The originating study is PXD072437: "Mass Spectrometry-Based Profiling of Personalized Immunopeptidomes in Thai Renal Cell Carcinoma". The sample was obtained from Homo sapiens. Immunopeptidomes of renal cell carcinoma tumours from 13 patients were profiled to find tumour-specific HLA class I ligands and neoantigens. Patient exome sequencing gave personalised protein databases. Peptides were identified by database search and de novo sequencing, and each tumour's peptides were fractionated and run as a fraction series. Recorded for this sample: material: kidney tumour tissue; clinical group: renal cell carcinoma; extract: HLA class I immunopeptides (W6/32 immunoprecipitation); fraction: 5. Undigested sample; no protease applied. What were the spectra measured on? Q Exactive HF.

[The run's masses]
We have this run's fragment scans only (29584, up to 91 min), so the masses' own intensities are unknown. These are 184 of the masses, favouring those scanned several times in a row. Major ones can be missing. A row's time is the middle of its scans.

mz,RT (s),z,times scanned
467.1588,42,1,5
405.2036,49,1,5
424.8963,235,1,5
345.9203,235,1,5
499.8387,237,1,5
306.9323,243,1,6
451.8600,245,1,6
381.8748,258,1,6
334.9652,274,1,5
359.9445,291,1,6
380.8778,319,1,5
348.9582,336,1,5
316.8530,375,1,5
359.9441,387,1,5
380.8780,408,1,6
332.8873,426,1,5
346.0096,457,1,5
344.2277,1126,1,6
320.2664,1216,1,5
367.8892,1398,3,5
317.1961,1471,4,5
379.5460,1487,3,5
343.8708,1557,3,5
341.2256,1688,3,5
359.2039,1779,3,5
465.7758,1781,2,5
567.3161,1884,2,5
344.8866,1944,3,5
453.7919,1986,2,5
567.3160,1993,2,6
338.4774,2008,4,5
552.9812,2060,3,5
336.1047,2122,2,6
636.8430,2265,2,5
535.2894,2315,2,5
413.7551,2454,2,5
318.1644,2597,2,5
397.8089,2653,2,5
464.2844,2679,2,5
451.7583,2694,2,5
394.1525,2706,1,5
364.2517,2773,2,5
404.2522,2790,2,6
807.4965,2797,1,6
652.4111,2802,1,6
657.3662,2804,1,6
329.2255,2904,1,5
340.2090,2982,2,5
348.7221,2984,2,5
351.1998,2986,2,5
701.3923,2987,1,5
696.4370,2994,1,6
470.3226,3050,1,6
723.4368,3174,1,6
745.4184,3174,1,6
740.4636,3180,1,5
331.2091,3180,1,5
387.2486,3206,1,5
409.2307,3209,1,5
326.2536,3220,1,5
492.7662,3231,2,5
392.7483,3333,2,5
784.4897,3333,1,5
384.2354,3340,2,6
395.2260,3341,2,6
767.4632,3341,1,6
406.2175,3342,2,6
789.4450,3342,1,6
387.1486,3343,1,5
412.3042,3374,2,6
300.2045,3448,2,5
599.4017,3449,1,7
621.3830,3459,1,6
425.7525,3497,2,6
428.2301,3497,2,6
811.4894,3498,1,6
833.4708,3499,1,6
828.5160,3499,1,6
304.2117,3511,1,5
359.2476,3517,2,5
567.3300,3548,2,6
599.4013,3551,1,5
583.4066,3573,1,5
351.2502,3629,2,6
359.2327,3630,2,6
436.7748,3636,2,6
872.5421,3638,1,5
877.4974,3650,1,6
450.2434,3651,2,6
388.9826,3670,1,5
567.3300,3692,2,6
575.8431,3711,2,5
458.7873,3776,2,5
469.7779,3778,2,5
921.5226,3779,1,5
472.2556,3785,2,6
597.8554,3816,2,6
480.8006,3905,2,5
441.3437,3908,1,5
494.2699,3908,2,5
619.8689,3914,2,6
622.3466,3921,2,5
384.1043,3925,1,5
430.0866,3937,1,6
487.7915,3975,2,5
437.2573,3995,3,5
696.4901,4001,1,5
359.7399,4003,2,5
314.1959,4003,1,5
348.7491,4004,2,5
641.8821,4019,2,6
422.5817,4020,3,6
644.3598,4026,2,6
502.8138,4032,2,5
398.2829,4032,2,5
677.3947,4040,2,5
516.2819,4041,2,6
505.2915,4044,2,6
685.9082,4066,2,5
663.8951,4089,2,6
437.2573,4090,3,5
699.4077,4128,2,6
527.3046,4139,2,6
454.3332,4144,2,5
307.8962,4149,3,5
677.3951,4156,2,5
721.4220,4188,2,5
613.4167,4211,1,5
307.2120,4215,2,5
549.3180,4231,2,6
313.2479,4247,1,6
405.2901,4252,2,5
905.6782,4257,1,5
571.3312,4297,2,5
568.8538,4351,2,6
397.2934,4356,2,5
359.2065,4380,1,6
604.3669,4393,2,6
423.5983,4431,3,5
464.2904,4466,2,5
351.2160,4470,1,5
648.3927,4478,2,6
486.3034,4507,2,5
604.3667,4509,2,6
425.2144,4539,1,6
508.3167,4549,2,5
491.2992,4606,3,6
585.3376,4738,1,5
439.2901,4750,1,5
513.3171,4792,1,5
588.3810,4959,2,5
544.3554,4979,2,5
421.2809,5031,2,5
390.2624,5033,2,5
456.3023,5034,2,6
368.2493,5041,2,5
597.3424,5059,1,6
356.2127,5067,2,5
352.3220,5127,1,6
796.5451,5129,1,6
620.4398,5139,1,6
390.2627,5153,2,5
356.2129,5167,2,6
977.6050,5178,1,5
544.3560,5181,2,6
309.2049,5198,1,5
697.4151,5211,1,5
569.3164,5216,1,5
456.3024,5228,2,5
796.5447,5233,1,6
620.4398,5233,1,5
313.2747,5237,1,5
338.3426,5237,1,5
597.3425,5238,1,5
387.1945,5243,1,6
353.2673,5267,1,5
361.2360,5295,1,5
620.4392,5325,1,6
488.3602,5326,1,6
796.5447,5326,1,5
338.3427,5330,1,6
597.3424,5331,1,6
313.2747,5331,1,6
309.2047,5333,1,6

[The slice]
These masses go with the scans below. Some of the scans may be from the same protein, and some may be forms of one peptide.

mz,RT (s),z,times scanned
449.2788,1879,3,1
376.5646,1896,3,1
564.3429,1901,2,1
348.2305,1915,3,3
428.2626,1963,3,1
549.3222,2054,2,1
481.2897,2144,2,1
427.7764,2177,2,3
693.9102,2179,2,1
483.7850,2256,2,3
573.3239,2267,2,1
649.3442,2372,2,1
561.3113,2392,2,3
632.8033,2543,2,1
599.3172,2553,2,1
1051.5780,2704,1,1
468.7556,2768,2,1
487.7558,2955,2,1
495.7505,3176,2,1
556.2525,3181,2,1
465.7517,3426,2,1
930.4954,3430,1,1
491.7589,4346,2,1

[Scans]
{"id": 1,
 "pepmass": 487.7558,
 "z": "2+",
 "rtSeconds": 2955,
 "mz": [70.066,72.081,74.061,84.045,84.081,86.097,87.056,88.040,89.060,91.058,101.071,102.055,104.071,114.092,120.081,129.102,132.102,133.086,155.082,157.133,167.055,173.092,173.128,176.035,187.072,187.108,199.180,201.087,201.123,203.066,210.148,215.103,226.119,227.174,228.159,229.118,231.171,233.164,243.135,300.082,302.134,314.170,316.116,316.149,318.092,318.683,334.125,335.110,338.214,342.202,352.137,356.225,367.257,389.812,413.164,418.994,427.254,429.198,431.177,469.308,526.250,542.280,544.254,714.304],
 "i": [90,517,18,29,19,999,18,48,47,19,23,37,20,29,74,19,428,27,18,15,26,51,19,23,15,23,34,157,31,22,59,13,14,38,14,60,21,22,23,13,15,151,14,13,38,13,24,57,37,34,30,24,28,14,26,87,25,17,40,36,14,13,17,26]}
Labelled peaks:
mz,ion
132.10,y1 +L
231.17,y2 +V
201.09,b2 +AE
314.17,b3 +I
427.25,b4 +L
542.28,b5 +D
114.09,y1-H2O
173.09,a2
187.11,internal DV-CO
199.18,internal IL-CO
201.12,internal LD-CO
203.07,internal DS
215.10,internal DV
227.17,internal IL
229.12,internal LD
243.14,internal EI
300.08,internal DSD-H2O
302.13,internal SDV
316.15,internal LDS
318.09,internal DSD
342.20,internal ILD
431.18,internal LDSD
72.08,immonium V
84.05,immonium E-H2O
86.10,immonium L/I
88.04,immonium D
102.06,immonium E
Match: AEILDSDVL - high
From: Transportin-1 (TNPO1, Q92973)

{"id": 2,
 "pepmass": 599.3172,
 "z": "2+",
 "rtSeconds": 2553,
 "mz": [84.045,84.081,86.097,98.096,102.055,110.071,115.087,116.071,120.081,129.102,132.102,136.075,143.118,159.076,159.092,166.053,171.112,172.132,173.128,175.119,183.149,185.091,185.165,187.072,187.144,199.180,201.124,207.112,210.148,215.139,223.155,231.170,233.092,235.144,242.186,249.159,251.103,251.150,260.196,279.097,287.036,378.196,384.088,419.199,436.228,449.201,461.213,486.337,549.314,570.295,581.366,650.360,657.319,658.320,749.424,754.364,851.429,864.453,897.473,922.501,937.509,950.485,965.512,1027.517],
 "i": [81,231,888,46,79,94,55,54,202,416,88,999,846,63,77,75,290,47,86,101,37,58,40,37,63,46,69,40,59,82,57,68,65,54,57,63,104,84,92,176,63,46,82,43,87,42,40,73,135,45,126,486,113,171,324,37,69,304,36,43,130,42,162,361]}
Labelled peaks:
mz,ion
175.12,y1 +R
436.23,y3 +NF
549.31,y4 +L
650.36,y5 +T
749.42,y6 +V
864.45,y7 +D
1027.52,y8 +Y
171.11,b2 +AV
449.20,b4 +YD
419.20,y3-NH3
143.12,a2
173.13,internal VT-CO
187.14,internal TL-CO
201.12,internal VT
215.14,internal TL
251.10,internal YD-CO
279.10,internal YD
86.10,immonium L/I
120.08,immonium F
136.08,immonium Y
Match: AVYDVTLNFR - high
From: 1-acyl-sn-glycerol-3-phosphate acyltransferase gamma (AGPAT3, Q9NRZ7)

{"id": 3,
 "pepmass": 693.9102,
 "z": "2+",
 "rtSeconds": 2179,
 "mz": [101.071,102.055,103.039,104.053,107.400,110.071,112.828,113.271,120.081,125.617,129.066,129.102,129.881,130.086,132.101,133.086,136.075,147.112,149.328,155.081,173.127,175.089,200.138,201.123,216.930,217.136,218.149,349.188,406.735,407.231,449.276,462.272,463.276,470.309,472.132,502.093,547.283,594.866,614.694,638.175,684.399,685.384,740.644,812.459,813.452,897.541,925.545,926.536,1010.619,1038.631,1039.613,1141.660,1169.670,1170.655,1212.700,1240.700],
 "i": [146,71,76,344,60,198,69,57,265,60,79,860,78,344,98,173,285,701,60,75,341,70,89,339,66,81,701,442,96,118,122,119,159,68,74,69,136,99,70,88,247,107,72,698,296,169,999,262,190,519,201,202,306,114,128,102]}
Labelled peaks:
mz,ion
147.11,y1 +K
218.15,y2 +A
349.19,y3 +M
462.27,y4 +I
201.12,b2 +TV
470.31,b4 +LR
684.40,b6 +VD
812.46,b7 +Q
406.74,b7++
925.55,b8 +I
463.28,b8++
1038.63,b9 +I
1169.67,b10 +M
1240.70,b11 +A
129.10,y1-H2O
130.09,y1-NH3
200.14,y2-H2O
173.13,a2
685.38,prec-NH3++
101.07,immonium Q
104.05,immonium M
Match: TVLRVDQIIMAK - high
From: T-complex protein 1 subunit theta (CCT8, P50990)

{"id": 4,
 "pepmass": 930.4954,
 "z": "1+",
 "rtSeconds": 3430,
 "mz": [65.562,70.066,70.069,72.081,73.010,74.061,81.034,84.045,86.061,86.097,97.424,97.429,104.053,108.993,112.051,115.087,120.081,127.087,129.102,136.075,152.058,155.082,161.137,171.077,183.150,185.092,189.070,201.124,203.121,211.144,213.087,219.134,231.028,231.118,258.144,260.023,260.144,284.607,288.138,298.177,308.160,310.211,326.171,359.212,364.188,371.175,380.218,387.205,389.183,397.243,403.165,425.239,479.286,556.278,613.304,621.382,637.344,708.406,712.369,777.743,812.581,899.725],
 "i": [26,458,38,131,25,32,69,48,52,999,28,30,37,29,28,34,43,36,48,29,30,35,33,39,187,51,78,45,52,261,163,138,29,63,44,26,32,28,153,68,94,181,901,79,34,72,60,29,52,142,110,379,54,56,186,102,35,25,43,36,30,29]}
Labelled peaks:
mz,ion
219.13,y2 +TV
213.09,b2 +DP
326.17,b3 +I
425.24,b4 +V
556.28,b5 +M
613.30,b6 +G
712.37,b7 +V
201.12,y2-H2O
185.09,a2
298.18,a3
397.24,a4
183.15,internal PI-CO
189.07,internal MG
203.12,internal VM-CO
211.14,internal PI
231.12,internal VM
258.14,internal GVT
288.14,internal VMG
310.21,internal PIV
387.21,internal VMGV
389.18,internal MGVT
70.07,immonium P
72.08,immonium V
74.06,immonium T
86.10,immonium L/I
104.05,immonium M
Match: DPIVMGVTV - high
From: Eukaryotic translation initiation factor 5B (EIF5B, O60841)

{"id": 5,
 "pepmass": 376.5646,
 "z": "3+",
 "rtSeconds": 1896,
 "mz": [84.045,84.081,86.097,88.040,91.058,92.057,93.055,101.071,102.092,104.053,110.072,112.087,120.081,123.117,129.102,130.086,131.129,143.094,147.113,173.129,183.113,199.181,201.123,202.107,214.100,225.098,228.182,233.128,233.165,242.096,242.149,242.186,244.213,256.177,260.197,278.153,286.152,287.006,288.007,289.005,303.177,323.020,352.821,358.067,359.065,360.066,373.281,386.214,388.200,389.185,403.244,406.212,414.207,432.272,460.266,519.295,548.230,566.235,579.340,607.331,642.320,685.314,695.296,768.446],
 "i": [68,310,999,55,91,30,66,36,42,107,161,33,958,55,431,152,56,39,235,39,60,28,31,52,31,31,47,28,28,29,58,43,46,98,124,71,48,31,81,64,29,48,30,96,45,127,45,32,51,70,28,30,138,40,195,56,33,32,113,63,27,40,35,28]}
Labelled peaks:
mz,ion
260.20,y2 +KI
373.28,y3 +I
286.15,b2 +RE
414.21,b3 +Q
642.32,b5 +LD
242.19,y2-H2O
386.21,a3
84.05,immonium E-H2O
84.08,immonium K-NH3
86.10,immonium L/I
88.04,immonium D
101.07,immonium Q
112.09,immonium R-NH3
Match: REQLDIIKI - fairly high / SKGGPSQLLIK - very low
Different peptides fit this precursor.
From: Protein FAM199X (FAM199X, Q6PEV8)

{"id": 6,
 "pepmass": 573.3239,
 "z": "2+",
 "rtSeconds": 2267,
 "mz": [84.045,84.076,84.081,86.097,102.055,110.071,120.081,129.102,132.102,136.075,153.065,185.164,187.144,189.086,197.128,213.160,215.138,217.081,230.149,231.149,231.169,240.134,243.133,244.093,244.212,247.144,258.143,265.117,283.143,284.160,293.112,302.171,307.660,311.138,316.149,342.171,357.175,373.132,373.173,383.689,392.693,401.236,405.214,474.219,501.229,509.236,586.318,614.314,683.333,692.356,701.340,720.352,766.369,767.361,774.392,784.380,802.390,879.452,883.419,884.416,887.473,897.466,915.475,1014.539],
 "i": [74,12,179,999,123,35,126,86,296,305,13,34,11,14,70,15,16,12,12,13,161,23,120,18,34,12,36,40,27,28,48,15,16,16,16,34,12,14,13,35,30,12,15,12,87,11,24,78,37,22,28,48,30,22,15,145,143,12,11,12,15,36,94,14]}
Labelled peaks:
mz,ion
132.10,y1 +L
231.17,y2 +V
258.14,b2 +KE
373.17,b3 +D
501.23,b5 +GA
614.31,b6 +I
307.66,b6++
701.34,b7 +S
802.39,b8 +T
915.48,b9 +I
1014.54,b10 +V
213.16,y2-H2O
240.13,b2-H2O
683.33,b7-H2O
342.17,b7-H2O++
784.38,b8-H2O
392.69,b8-H2O++
897.47,b9-H2O
230.15,a2
586.32,a6
774.39,a8
187.14,internal TI-CO
189.09,internal ST
197.13,internal TI-H2O
215.14,internal TI
244.09,internal DGA
284.16,internal IST-H2O
302.17,internal IST
357.18,internal DGAI
373.13,internal EDGA
401.24,internal STIV
84.05,immonium E-H2O
84.08,immonium K-NH3
86.10,immonium L/I
102.06,immonium E
Match: KEDGAISTIVL - high
From: T-complex protein 1 subunit theta (CCT8, P50990)

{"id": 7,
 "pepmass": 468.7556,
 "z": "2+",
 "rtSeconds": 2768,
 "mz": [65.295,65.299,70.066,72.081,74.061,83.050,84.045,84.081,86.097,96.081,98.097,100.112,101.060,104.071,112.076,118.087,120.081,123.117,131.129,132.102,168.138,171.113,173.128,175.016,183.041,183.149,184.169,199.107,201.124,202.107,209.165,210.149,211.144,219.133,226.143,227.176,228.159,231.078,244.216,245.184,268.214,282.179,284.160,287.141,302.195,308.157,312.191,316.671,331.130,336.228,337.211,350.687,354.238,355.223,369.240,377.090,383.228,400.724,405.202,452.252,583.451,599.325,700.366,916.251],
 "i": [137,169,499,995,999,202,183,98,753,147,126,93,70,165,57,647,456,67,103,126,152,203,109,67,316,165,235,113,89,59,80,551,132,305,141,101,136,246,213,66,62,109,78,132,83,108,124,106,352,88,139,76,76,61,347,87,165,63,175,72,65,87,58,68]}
Labelled peaks:
mz,ion
118.09,y1 +V
219.13,y2 +T
199.11,b2 +TP
312.19,b3 +L
383.23,b4 +A
201.12,y2-H2O
452.25,b5-H2O
700.37,b7-H2O
74.06,a1
171.11,a2
183.15,internal PL-CO
211.14,internal PL
282.18,internal PLA
70.07,immonium P
72.08,immonium V
86.10,immonium L/I
120.08,immonium F
Match: TPLASFTTV - high
From: Bromodomain-containing protein 8 (BRD8, Q9H0E9)

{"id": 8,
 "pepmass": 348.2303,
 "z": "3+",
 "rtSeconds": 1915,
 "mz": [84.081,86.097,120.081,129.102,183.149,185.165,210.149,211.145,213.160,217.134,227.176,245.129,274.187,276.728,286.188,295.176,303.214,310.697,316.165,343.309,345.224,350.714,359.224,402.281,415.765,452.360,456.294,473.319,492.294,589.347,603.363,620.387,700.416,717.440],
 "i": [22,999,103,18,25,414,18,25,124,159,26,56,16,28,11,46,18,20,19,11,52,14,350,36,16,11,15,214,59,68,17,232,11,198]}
Labelled peaks:
mz,ion
303.21,y2 +RK
402.28,y3 +V
473.32,y4 +A
620.39,y5 +F
310.70,y5++
717.44,y6 +P
359.22,y6++
415.77,y7++ +I
213.16,b2 +LV
129.10,y1-H2O
286.19,y2-NH3
456.29,y4-NH3
603.36,y5-NH3
700.42,y6-NH3
350.71,y6-NH3++
185.17,a2
183.15,internal IP-CO
211.15,internal IP
217.13,internal PF-CO
245.13,internal PF
316.17,internal PFA
84.08,immonium K-NH3
86.10,immonium L/I
120.08,immonium F
Match: LVIPFAVRK - high
From: Filamin-B (FLNB, O75369)

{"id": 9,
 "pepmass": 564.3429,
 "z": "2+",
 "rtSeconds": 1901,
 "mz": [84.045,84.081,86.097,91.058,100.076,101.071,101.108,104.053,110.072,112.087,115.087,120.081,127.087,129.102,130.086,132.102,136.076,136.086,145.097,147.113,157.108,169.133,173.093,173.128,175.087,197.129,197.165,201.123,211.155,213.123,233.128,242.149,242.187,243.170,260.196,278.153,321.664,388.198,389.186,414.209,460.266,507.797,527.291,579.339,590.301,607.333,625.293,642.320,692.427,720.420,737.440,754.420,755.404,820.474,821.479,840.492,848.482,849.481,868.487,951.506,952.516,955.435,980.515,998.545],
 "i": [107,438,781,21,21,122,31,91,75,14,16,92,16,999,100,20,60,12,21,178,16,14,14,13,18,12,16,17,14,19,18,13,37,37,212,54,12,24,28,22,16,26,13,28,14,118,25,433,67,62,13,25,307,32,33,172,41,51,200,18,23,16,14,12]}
Same neutral mass as scan 5, at another charge and at about the same time. Shared peaks include that scan's b3, b5 and y2.
Labelled peaks:
mz,ion
132.10,y1 +I
260.20,y2 +K
414.21,b3 +REQ
527.29,b4 +L
642.32,b5 +D
321.66,b5++
755.40,b6 +I
868.49,b7 +I
242.19,y2-H2O
243.17,y2-NH3
625.29,b5-NH3
840.49,a7
84.05,immonium E-H2O
84.08,immonium K-NH3
86.10,immonium L/I
101.07,immonium Q
101.11,immonium K
112.09,immonium R-NH3
Match: REQLDIIKI - high
From: Protein FAM199X (FAM199X, Q6PEV8)

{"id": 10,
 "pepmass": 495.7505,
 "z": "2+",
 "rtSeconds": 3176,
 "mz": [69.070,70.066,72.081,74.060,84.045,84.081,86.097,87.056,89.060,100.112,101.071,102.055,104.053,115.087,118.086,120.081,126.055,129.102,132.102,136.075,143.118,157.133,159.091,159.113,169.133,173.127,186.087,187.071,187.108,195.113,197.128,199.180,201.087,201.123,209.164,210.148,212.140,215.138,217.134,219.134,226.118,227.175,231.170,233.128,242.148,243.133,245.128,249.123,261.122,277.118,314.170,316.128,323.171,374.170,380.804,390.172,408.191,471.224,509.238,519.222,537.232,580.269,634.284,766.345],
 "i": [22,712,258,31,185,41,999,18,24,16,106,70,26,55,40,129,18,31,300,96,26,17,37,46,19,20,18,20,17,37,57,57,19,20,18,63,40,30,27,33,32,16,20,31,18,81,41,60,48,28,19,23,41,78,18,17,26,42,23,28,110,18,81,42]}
Labelled peaks:
mz,ion
132.10,y1 +I
261.12,b2 +YP
408.19,b3 +F
537.23,b4 +E
634.28,b5 +P
242.15,y2-H2O
243.13,y2-NH3
519.22,b4-H2O
233.13,a2
509.24,a4
195.11,internal PP
217.13,internal PF-CO
226.12,internal PQ
245.13,internal PF
249.12,internal FE-CO
277.12,internal FE
323.17,internal PPQ
374.17,internal PFE
471.22,internal PFEP
70.07,immonium P
84.05,immonium E-H2O
86.10,immonium L/I
101.07,immonium Q
102.06,immonium E
120.08,immonium F
136.08,immonium Y
Match: YPFEPPQI - fairly high
From: Ubiquitin-conjugating enzyme E2 T (UBE2T, Q9NPD8)

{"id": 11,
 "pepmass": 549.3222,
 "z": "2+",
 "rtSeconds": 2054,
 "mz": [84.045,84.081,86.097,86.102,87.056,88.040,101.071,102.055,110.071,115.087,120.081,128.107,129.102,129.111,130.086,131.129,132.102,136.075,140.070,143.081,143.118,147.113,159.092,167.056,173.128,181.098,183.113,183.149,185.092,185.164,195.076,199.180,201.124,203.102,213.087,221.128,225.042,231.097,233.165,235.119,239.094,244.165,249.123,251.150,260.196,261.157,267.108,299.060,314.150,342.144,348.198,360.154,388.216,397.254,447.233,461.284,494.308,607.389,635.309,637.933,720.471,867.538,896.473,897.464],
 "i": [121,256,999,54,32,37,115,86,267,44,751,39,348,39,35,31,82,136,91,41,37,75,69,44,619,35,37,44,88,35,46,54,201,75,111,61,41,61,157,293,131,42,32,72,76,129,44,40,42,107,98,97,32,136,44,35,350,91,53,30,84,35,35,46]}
Labelled peaks:
mz,ion
147.11,y1 +K
260.20,y2 +L
397.25,y3 +H
494.31,y4 +P
607.39,y5 +L
720.47,y6 +L
867.54,y7 +F
231.10,b2 +ET
129.10,y1-H2O
130.09,y1-NH3
213.09,b2-H2O
360.15,b3-H2O
102.06,a1
203.10,a2
221.13,internal TF-CO
233.17,internal FL-CO
235.12,internal PH
249.12,internal TF
251.15,internal HL
261.16,internal FL
461.28,internal LLPH
84.05,immonium E-H2O
84.08,immonium K-NH3
86.10,immonium L/I
110.07,immonium H
120.08,immonium F
Match: ETFLLPHLK - high
From: Nucleolar protein 11 (NOL11, Q9H8H0)

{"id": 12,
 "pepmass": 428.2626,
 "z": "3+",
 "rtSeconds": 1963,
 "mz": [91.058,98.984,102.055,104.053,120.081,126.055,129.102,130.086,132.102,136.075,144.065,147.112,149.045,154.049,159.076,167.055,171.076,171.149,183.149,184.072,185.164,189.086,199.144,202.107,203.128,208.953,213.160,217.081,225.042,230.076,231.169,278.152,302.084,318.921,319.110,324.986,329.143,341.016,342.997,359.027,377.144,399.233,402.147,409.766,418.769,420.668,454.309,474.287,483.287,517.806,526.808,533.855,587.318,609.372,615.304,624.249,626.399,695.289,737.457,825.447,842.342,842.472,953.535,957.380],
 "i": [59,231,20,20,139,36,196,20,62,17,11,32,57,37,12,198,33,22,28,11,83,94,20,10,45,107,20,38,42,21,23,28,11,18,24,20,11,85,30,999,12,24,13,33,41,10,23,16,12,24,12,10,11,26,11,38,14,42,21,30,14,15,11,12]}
Labelled peaks:
mz,ion
132.10,y1 +L
231.17,y2 +V
533.86,y9++
217.08,b2 +SE
615.30,b5 +LRE
825.45,b7 +PL
953.54,b8 +K
526.81,b9++ +V
213.16,y2-H2O
517.81,b9-H2O++
189.09,a2
102.06,immonium E
Match: SELREPLKVVL - fairly high
From: AP-5 complex subunit beta-1 (AP5B1, Q2VPB7)

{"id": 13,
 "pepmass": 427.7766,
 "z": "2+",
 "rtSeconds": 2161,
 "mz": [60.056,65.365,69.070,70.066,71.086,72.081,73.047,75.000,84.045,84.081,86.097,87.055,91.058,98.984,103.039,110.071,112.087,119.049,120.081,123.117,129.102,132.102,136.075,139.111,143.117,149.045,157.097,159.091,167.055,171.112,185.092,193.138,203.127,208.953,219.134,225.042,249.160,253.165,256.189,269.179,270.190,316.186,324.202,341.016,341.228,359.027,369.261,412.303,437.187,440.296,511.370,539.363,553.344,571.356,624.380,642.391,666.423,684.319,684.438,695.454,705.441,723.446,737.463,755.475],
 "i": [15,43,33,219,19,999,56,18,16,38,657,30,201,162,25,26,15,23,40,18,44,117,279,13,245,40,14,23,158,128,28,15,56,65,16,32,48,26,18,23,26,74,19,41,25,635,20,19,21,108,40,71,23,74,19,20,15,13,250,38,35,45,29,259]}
Labelled peaks:
mz,ion
132.10,y1 +I
219.13,y2 +S
316.19,y3 +P
571.36,y5 +RV
684.44,y6 +L
755.48,y7 +A
171.11,b2 +VA
440.30,b4 +LR
539.36,b5 +V
270.19,b5++
723.45,b7 +PS
553.34,y5-H2O
666.42,y6-H2O
737.46,y7-H2O
705.44,b7-H2O
143.12,a2
412.30,a4
511.37,a5
695.45,a7
157.10,internal PS-CO
185.09,internal PS
341.23,internal ALR
369.26,internal LRV
70.07,immonium P
72.08,immonium V
86.10,immonium L/I
112.09,immonium R-NH3
Match: VALRVPSI - fairly high / VAIVRPSI - very low
Different peptides fit this precursor.
From: RING finger protein 145 (RNF145, Q96MT1)

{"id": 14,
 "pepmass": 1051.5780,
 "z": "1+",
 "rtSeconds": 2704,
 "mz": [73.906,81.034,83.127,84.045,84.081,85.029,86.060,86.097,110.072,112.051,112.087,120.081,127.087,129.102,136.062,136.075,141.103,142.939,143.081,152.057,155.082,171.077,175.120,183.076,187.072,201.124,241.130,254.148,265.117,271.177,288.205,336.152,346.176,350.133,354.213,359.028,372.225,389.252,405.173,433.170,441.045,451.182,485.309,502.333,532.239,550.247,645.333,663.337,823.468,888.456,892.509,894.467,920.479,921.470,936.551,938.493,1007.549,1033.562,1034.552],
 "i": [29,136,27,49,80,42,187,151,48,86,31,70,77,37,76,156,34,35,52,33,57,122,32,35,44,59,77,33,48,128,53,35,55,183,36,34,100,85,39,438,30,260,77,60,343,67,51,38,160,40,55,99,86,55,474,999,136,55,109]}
Labelled peaks:
mz,ion
288.21,y2 +RI
389.25,y3 +T
502.33,y4 +L
936.55,y8
187.07,b2 +DA
350.13,b3 +Y
451.18,b4 +T
550.25,b5 +V
663.34,b6 +L
920.48,b8 +TR
485.31,y4-NH3
433.17,b4-H2O
532.24,b5-H2O
645.33,b6-H2O
1033.56,prec-H2O
1034.55,prec-NH3
201.12,internal TV
265.12,internal YT
86.10,immonium L/I
112.09,immonium R-NH3
136.08,immonium Y
Match: DAYTVLTRI - high
From: RuvB-like 2 (RUVBL2, Q9Y230)

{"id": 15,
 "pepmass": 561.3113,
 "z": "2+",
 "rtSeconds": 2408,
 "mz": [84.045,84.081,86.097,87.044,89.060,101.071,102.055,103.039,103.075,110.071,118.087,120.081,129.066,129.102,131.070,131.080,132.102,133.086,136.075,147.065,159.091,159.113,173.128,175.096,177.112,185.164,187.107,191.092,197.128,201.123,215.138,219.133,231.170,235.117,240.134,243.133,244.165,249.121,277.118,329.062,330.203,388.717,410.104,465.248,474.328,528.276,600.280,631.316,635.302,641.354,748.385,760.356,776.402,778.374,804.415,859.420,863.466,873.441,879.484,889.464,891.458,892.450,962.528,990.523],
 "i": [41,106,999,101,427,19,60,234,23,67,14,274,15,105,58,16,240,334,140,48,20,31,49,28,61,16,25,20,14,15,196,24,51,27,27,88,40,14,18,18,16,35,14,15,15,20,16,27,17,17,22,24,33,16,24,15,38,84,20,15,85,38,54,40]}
Labelled peaks:
mz,ion
132.10,y1 +L
231.17,y2 +V
879.48,y7
243.13,b2 +LE
528.28,b4 +ER
641.35,b5 +L
804.42,b6 +Y
891.46,b7 +S
990.52,b8 +V
873.44,b7-H2O
215.14,a2
962.53,a8
159.11,internal SV-CO
187.11,internal SV
84.05,immonium E-H2O
86.10,immonium L/I
102.06,immonium E
136.08,immonium Y
Match: LEERLYSVL - high
From: Zinc finger TRAF-type-containing protein 1 (ZFTRAF1, P0DTL6)

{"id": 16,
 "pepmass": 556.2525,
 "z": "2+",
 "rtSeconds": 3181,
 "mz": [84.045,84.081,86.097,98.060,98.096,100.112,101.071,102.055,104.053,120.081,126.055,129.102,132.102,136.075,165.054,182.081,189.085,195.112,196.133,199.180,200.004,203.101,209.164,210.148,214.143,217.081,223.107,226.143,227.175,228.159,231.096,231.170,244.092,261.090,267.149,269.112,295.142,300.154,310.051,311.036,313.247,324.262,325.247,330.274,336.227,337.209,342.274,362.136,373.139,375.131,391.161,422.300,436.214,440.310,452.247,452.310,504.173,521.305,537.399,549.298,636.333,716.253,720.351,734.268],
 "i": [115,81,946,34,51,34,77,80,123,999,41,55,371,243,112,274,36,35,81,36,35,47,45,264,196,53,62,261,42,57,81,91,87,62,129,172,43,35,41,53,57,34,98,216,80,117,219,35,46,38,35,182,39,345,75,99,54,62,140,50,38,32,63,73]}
Labelled peaks:
mz,ion
132.10,y1 +L
231.17,y2 +V
231.10,b2 +TE
362.14,b3 +M
734.27,b6 +ENE
716.25,b6-H2O
203.10,a2
375.13,internal MEN
391.16,internal NEF
504.17,internal EMEN
84.05,immonium E-H2O
86.10,immonium L/I
102.06,immonium E
104.05,immonium M
120.08,immonium F
Match: TEMENEFVL - high
From: Keratin, type II cytoskeletal 8 (KRT8, P05787) (or a close relative)

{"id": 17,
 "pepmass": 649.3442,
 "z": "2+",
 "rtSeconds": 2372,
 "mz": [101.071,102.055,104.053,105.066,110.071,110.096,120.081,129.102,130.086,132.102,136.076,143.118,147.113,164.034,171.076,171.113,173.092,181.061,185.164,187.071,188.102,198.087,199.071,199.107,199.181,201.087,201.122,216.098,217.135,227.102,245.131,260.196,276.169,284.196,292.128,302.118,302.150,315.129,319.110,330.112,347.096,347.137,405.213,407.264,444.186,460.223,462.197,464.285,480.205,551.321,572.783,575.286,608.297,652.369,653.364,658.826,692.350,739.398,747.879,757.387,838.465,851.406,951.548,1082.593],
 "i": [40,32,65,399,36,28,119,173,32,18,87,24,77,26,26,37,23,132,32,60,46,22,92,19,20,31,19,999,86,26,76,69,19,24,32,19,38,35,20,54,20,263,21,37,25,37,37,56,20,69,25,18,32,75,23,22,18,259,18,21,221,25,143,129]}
Labelled peaks:
mz,ion
147.11,y1 +K
260.20,y2 +L
407.26,y3 +F
464.29,y4 +G
551.32,y5 +S
652.37,y6 +T
739.40,y7 +S
838.47,y8 +V
951.55,y9 +L
1082.59,y10 +M
216.10,b2 +SQ
347.14,b3 +M
460.22,b4 +L
129.10,y1-H2O
130.09,y1-NH3
198.09,b2-H2O
199.07,b2-NH3
330.11,b3-NH3
188.10,a2
217.14,internal ML-CO
245.13,internal ML
292.13,internal SGF
405.21,internal SGFL
101.07,immonium Q
104.05,immonium M
120.08,immonium F
Match: SQMLVSTSGFLK - high
From: Transcription initiation factor TFIID subunit 2 (TAF2, Q6P1X5)

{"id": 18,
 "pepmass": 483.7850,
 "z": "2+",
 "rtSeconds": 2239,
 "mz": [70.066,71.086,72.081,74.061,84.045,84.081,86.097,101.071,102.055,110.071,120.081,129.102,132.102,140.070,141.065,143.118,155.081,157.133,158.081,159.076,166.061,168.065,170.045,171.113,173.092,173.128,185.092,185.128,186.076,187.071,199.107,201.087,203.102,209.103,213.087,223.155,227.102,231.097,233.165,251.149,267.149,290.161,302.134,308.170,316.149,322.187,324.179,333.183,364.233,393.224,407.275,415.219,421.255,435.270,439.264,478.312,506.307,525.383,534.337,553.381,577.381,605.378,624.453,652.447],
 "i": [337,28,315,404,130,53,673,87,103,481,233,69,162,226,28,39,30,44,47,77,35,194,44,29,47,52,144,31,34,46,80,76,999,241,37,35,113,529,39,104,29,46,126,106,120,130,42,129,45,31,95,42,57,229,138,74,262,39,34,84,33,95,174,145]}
Labelled peaks:
mz,ion
132.10,y1 +L
439.26,y4 +HAV
231.10,b2 +TE
302.13,b3 +A
415.22,b4 +L
333.18,b6++ +IH
421.26,y4-H2O
213.09,b2-H2O
324.18,b6-H2O++
74.06,a1
203.10,a2
143.12,internal AV-CO
157.13,internal AL-CO
171.11,internal AV
173.09,internal EA-CO
185.13,internal AL
201.09,internal EA
209.10,internal HA
223.16,internal IH-CO
251.15,internal IH
308.17,internal HAV
322.19,internal IHA
364.23,internal LIH
435.27,internal ALIH
72.08,immonium V
84.05,immonium E-H2O
86.10,immonium L/I
102.06,immonium E
110.07,immonium H
Match: TEALIHAVL - high
From: L-fucose kinase (FCSK, Q8N0W3)

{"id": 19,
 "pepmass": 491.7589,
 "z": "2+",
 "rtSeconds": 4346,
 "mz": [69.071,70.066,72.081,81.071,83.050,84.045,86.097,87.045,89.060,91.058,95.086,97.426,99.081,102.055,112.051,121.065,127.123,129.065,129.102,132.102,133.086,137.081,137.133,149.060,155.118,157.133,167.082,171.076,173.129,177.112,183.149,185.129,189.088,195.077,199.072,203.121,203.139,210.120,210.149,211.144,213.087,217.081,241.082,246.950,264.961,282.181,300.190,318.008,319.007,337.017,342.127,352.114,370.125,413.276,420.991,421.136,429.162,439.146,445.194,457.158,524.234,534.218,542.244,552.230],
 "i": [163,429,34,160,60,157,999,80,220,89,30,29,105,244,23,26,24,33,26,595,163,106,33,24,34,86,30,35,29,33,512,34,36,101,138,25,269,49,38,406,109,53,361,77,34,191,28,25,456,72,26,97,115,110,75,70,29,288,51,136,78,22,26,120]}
Labelled peaks:
mz,ion
132.10,y1 +L
203.14,y2 +A
413.28,y4 +PI
241.08,b2 +(-17.03)-QE
370.13,b3 +E
457.16,b4 +S
185.13,y2-H2O
352.11,b3-H2O
439.15,b4-H2O
552.23,b5-H2O
84.05,a1
213.09,a2
342.13,a3
429.16,a4
183.15,internal IP-CO
189.09,internal ES-CO
199.07,internal ES-H2O
211.14,internal IP
217.08,internal ES
282.18,internal PIA
70.07,immonium P
86.10,immonium L/I
102.06,immonium E
Match: (-17.03)-QEESIPIAL - high
From: Probable ATP-dependent RNA helicase DDX6 (DDX6, P26196)

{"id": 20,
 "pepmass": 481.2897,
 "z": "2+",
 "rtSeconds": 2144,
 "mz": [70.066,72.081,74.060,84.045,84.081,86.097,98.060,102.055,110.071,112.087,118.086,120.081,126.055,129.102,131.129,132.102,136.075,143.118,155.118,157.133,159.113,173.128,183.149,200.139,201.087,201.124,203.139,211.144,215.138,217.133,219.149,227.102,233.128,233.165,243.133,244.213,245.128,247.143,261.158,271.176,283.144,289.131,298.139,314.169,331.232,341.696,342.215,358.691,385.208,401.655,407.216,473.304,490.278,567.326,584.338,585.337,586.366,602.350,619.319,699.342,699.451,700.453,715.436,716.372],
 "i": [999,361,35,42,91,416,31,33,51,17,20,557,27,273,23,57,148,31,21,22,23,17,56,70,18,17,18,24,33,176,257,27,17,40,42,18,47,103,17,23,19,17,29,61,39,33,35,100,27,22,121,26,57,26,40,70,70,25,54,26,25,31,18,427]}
Labelled peaks:
mz,ion
132.10,y1 +L
203.14,y2 +A
331.23,y3 +K
473.30,y5 +AA
602.35,y6 +E
715.44,y7 +L
247.14,b2 +VF
584.34,y6-H2O
342.22,b3-H2O
219.15,a2
271.18,internal AAK
314.17,internal LEA
385.21,internal LEAA
72.08,immonium V
84.05,immonium E-H2O
84.08,immonium K-NH3
86.10,immonium L/I
102.06,immonium E
120.08,immonium F
Match: VFLEAAKAL - high
From: NAD-dependent malic enzyme, mitochondrial (ME2, P23368)

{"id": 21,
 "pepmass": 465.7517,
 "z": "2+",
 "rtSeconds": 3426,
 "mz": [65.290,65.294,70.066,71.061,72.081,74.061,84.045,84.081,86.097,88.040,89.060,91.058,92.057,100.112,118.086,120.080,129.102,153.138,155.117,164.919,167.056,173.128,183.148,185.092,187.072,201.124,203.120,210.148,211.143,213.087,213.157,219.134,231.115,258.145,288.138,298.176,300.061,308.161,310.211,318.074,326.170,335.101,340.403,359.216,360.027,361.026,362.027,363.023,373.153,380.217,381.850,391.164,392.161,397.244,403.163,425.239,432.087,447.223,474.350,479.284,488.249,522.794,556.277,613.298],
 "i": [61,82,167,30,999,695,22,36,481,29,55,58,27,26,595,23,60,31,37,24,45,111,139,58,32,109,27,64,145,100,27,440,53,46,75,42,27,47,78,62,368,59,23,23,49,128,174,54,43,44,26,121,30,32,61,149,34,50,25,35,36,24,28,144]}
Same neutral mass as scan 4, in a different charge state and at about the same time. The peaks in common include that scan's b2, b3, b4, b5, b6 and y2.
Labelled peaks:
mz,ion
118.09,y1 +V
219.13,y2 +T
213.09,b2 +DP
326.17,b3 +I
425.24,b4 +V
556.28,b5 +M
613.30,b6 +G
201.12,y2-H2O
488.25,y5-H2O
308.16,b3-H2O
88.04,a1
185.09,a2
298.18,a3
397.24,a4
183.15,internal PI-CO
203.12,internal VM-CO
211.14,internal PI
213.16,internal IV
231.12,internal VM
258.15,internal GVT
288.14,internal VMG
310.21,internal PIV
70.07,immonium P
72.08,immonium V
74.06,immonium T
86.10,immonium L/I
Match: DPIVMGVTV - high
From: Eukaryotic translation initiation factor 5B (EIF5B, O60841)

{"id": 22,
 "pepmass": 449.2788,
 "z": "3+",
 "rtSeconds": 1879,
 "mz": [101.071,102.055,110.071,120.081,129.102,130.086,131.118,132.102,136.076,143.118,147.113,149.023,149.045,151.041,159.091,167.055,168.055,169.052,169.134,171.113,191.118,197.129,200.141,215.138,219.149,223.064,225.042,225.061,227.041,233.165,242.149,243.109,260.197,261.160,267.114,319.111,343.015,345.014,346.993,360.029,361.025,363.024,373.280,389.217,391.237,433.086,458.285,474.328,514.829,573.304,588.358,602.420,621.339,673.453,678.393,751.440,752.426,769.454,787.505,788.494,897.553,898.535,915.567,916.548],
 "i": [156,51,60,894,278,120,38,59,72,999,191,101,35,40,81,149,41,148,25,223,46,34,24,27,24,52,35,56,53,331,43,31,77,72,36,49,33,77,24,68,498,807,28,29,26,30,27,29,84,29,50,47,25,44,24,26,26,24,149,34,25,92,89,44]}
Labelled peaks:
mz,ion
147.11,y1 +K
260.20,y2 +L
373.28,y3 +L
474.33,y4 +T
602.42,y5 +K
673.45,y6 +A
787.51,y7 +N
915.57,y8 +Q
458.29,y8++
514.83,y9++ +L
588.36,y10++ +F
171.11,b2 +AV
129.10,y1-H2O
130.09,y1-NH3
897.55,y8-H2O
898.54,y8-NH3
143.12,a2
197.13,internal TL-H2O
200.14,internal AK
215.14,internal TL
233.17,internal FL-CO
242.15,internal LQ
243.11,internal QN
261.16,internal FL
389.22,internal FLQ
101.07,immonium Q
120.08,immonium F
Match: AVFLQNAKTLLK - high
From: Tripartite motif-containing protein 55 (TRIM55, Q9BYV6)

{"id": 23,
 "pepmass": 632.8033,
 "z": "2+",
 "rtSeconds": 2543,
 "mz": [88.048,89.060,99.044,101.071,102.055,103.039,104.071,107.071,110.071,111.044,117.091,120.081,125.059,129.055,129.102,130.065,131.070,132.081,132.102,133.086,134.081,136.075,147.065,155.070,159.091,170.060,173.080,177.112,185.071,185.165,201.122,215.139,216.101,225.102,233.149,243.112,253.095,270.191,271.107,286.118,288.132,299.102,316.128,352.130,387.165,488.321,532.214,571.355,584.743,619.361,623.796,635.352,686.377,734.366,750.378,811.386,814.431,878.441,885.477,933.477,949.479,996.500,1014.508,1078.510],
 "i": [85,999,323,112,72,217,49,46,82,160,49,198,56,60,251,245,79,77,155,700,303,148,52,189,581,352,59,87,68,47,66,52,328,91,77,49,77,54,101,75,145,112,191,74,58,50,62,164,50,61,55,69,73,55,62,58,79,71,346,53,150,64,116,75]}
Labelled peaks:
mz,ion
132.10,y1 +L
233.15,y2 +T
488.32,y4 +RV
635.35,y5 +M(+15.99)
750.38,y6 +D
878.44,y7 +Q
949.48,y8 +A
1078.51,y9 +E
316.13,b2 +WE
387.17,b3 +A
215.14,y2-H2O
571.36,y5-CH4SO
686.38,y6-CH4SO
885.48,y8-CH4SO
288.13,a2
623.80,prec-H2O++
101.07,immonium Q
102.06,immonium E
159.09,immonium W
Match: WEAQDM(+15.99)RVTL - high
From: T-cell leukemia translocation-altered gene protein (TCTA, P57738)

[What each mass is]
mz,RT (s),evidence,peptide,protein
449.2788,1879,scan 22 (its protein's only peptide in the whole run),AVFLQNAKTLLK,TRIM55 (rests on one peptide)
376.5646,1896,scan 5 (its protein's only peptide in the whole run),REQLDIIKI,FAM199X (rests on one peptide)
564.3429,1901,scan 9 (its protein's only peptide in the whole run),REQLDIIKI,FAM199X (rests on one peptide)
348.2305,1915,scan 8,LVIPFAVRK,FLNB
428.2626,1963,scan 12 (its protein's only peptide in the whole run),SELREPLKVVL,AP5B1 (rests on one peptide)
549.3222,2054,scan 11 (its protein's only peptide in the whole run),ETFLLPHLK,NOL11 (rests on one peptide)
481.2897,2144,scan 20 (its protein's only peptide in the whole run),VFLEAAKAL,ME2 (rests on one peptide)
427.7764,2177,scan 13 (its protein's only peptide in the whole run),VALRVPSI,RNF145 (rests on one peptide)
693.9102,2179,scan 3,TVLRVDQIIMAK,CCT8
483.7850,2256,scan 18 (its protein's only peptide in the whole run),TEALIHAVL,FCSK (rests on one peptide)
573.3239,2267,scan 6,KEDGAISTIVL,CCT8
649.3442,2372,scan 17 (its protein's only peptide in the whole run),SQMLVSTSGFLK,TAF2 (rests on one peptide)
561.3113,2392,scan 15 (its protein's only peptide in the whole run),LEERLYSVL,ZFTRAF1 (rests on one peptide)
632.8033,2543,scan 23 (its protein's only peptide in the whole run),WEAQDM(+15.99)RVTL,TCTA (rests on one peptide)
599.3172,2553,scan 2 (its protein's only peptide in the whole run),AVYDVTLNFR,AGPAT3 (rests on one peptide)
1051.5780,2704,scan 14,DAYTVLTRI,RUVBL2
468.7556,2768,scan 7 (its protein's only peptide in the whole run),TPLASFTTV,BRD8 (rests on one peptide)
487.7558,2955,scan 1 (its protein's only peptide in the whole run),AEILDSDVL,TNPO1 (rests on one peptide)
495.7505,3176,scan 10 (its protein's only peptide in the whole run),YPFEPPQI,UBE2T (rests on one peptide)
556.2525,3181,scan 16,TEMENEFVL,KRT8 (or a close relative)
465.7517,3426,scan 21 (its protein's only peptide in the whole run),DPIVMGVTV,EIF5B (rests on one peptide)
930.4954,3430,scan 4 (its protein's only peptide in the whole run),DPIVMGVTV,EIF5B (rests on one peptide)
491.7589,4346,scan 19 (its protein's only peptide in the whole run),(-17.03)-QEESIPIAL,DDX6 (rests on one peptide)

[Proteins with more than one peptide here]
- Scans 3 and 6: 2 peptides of T-complex protein 1 subunit theta (CCT8, P50990). These scans cover residues 367-377 and 517-528 of its 548 residues.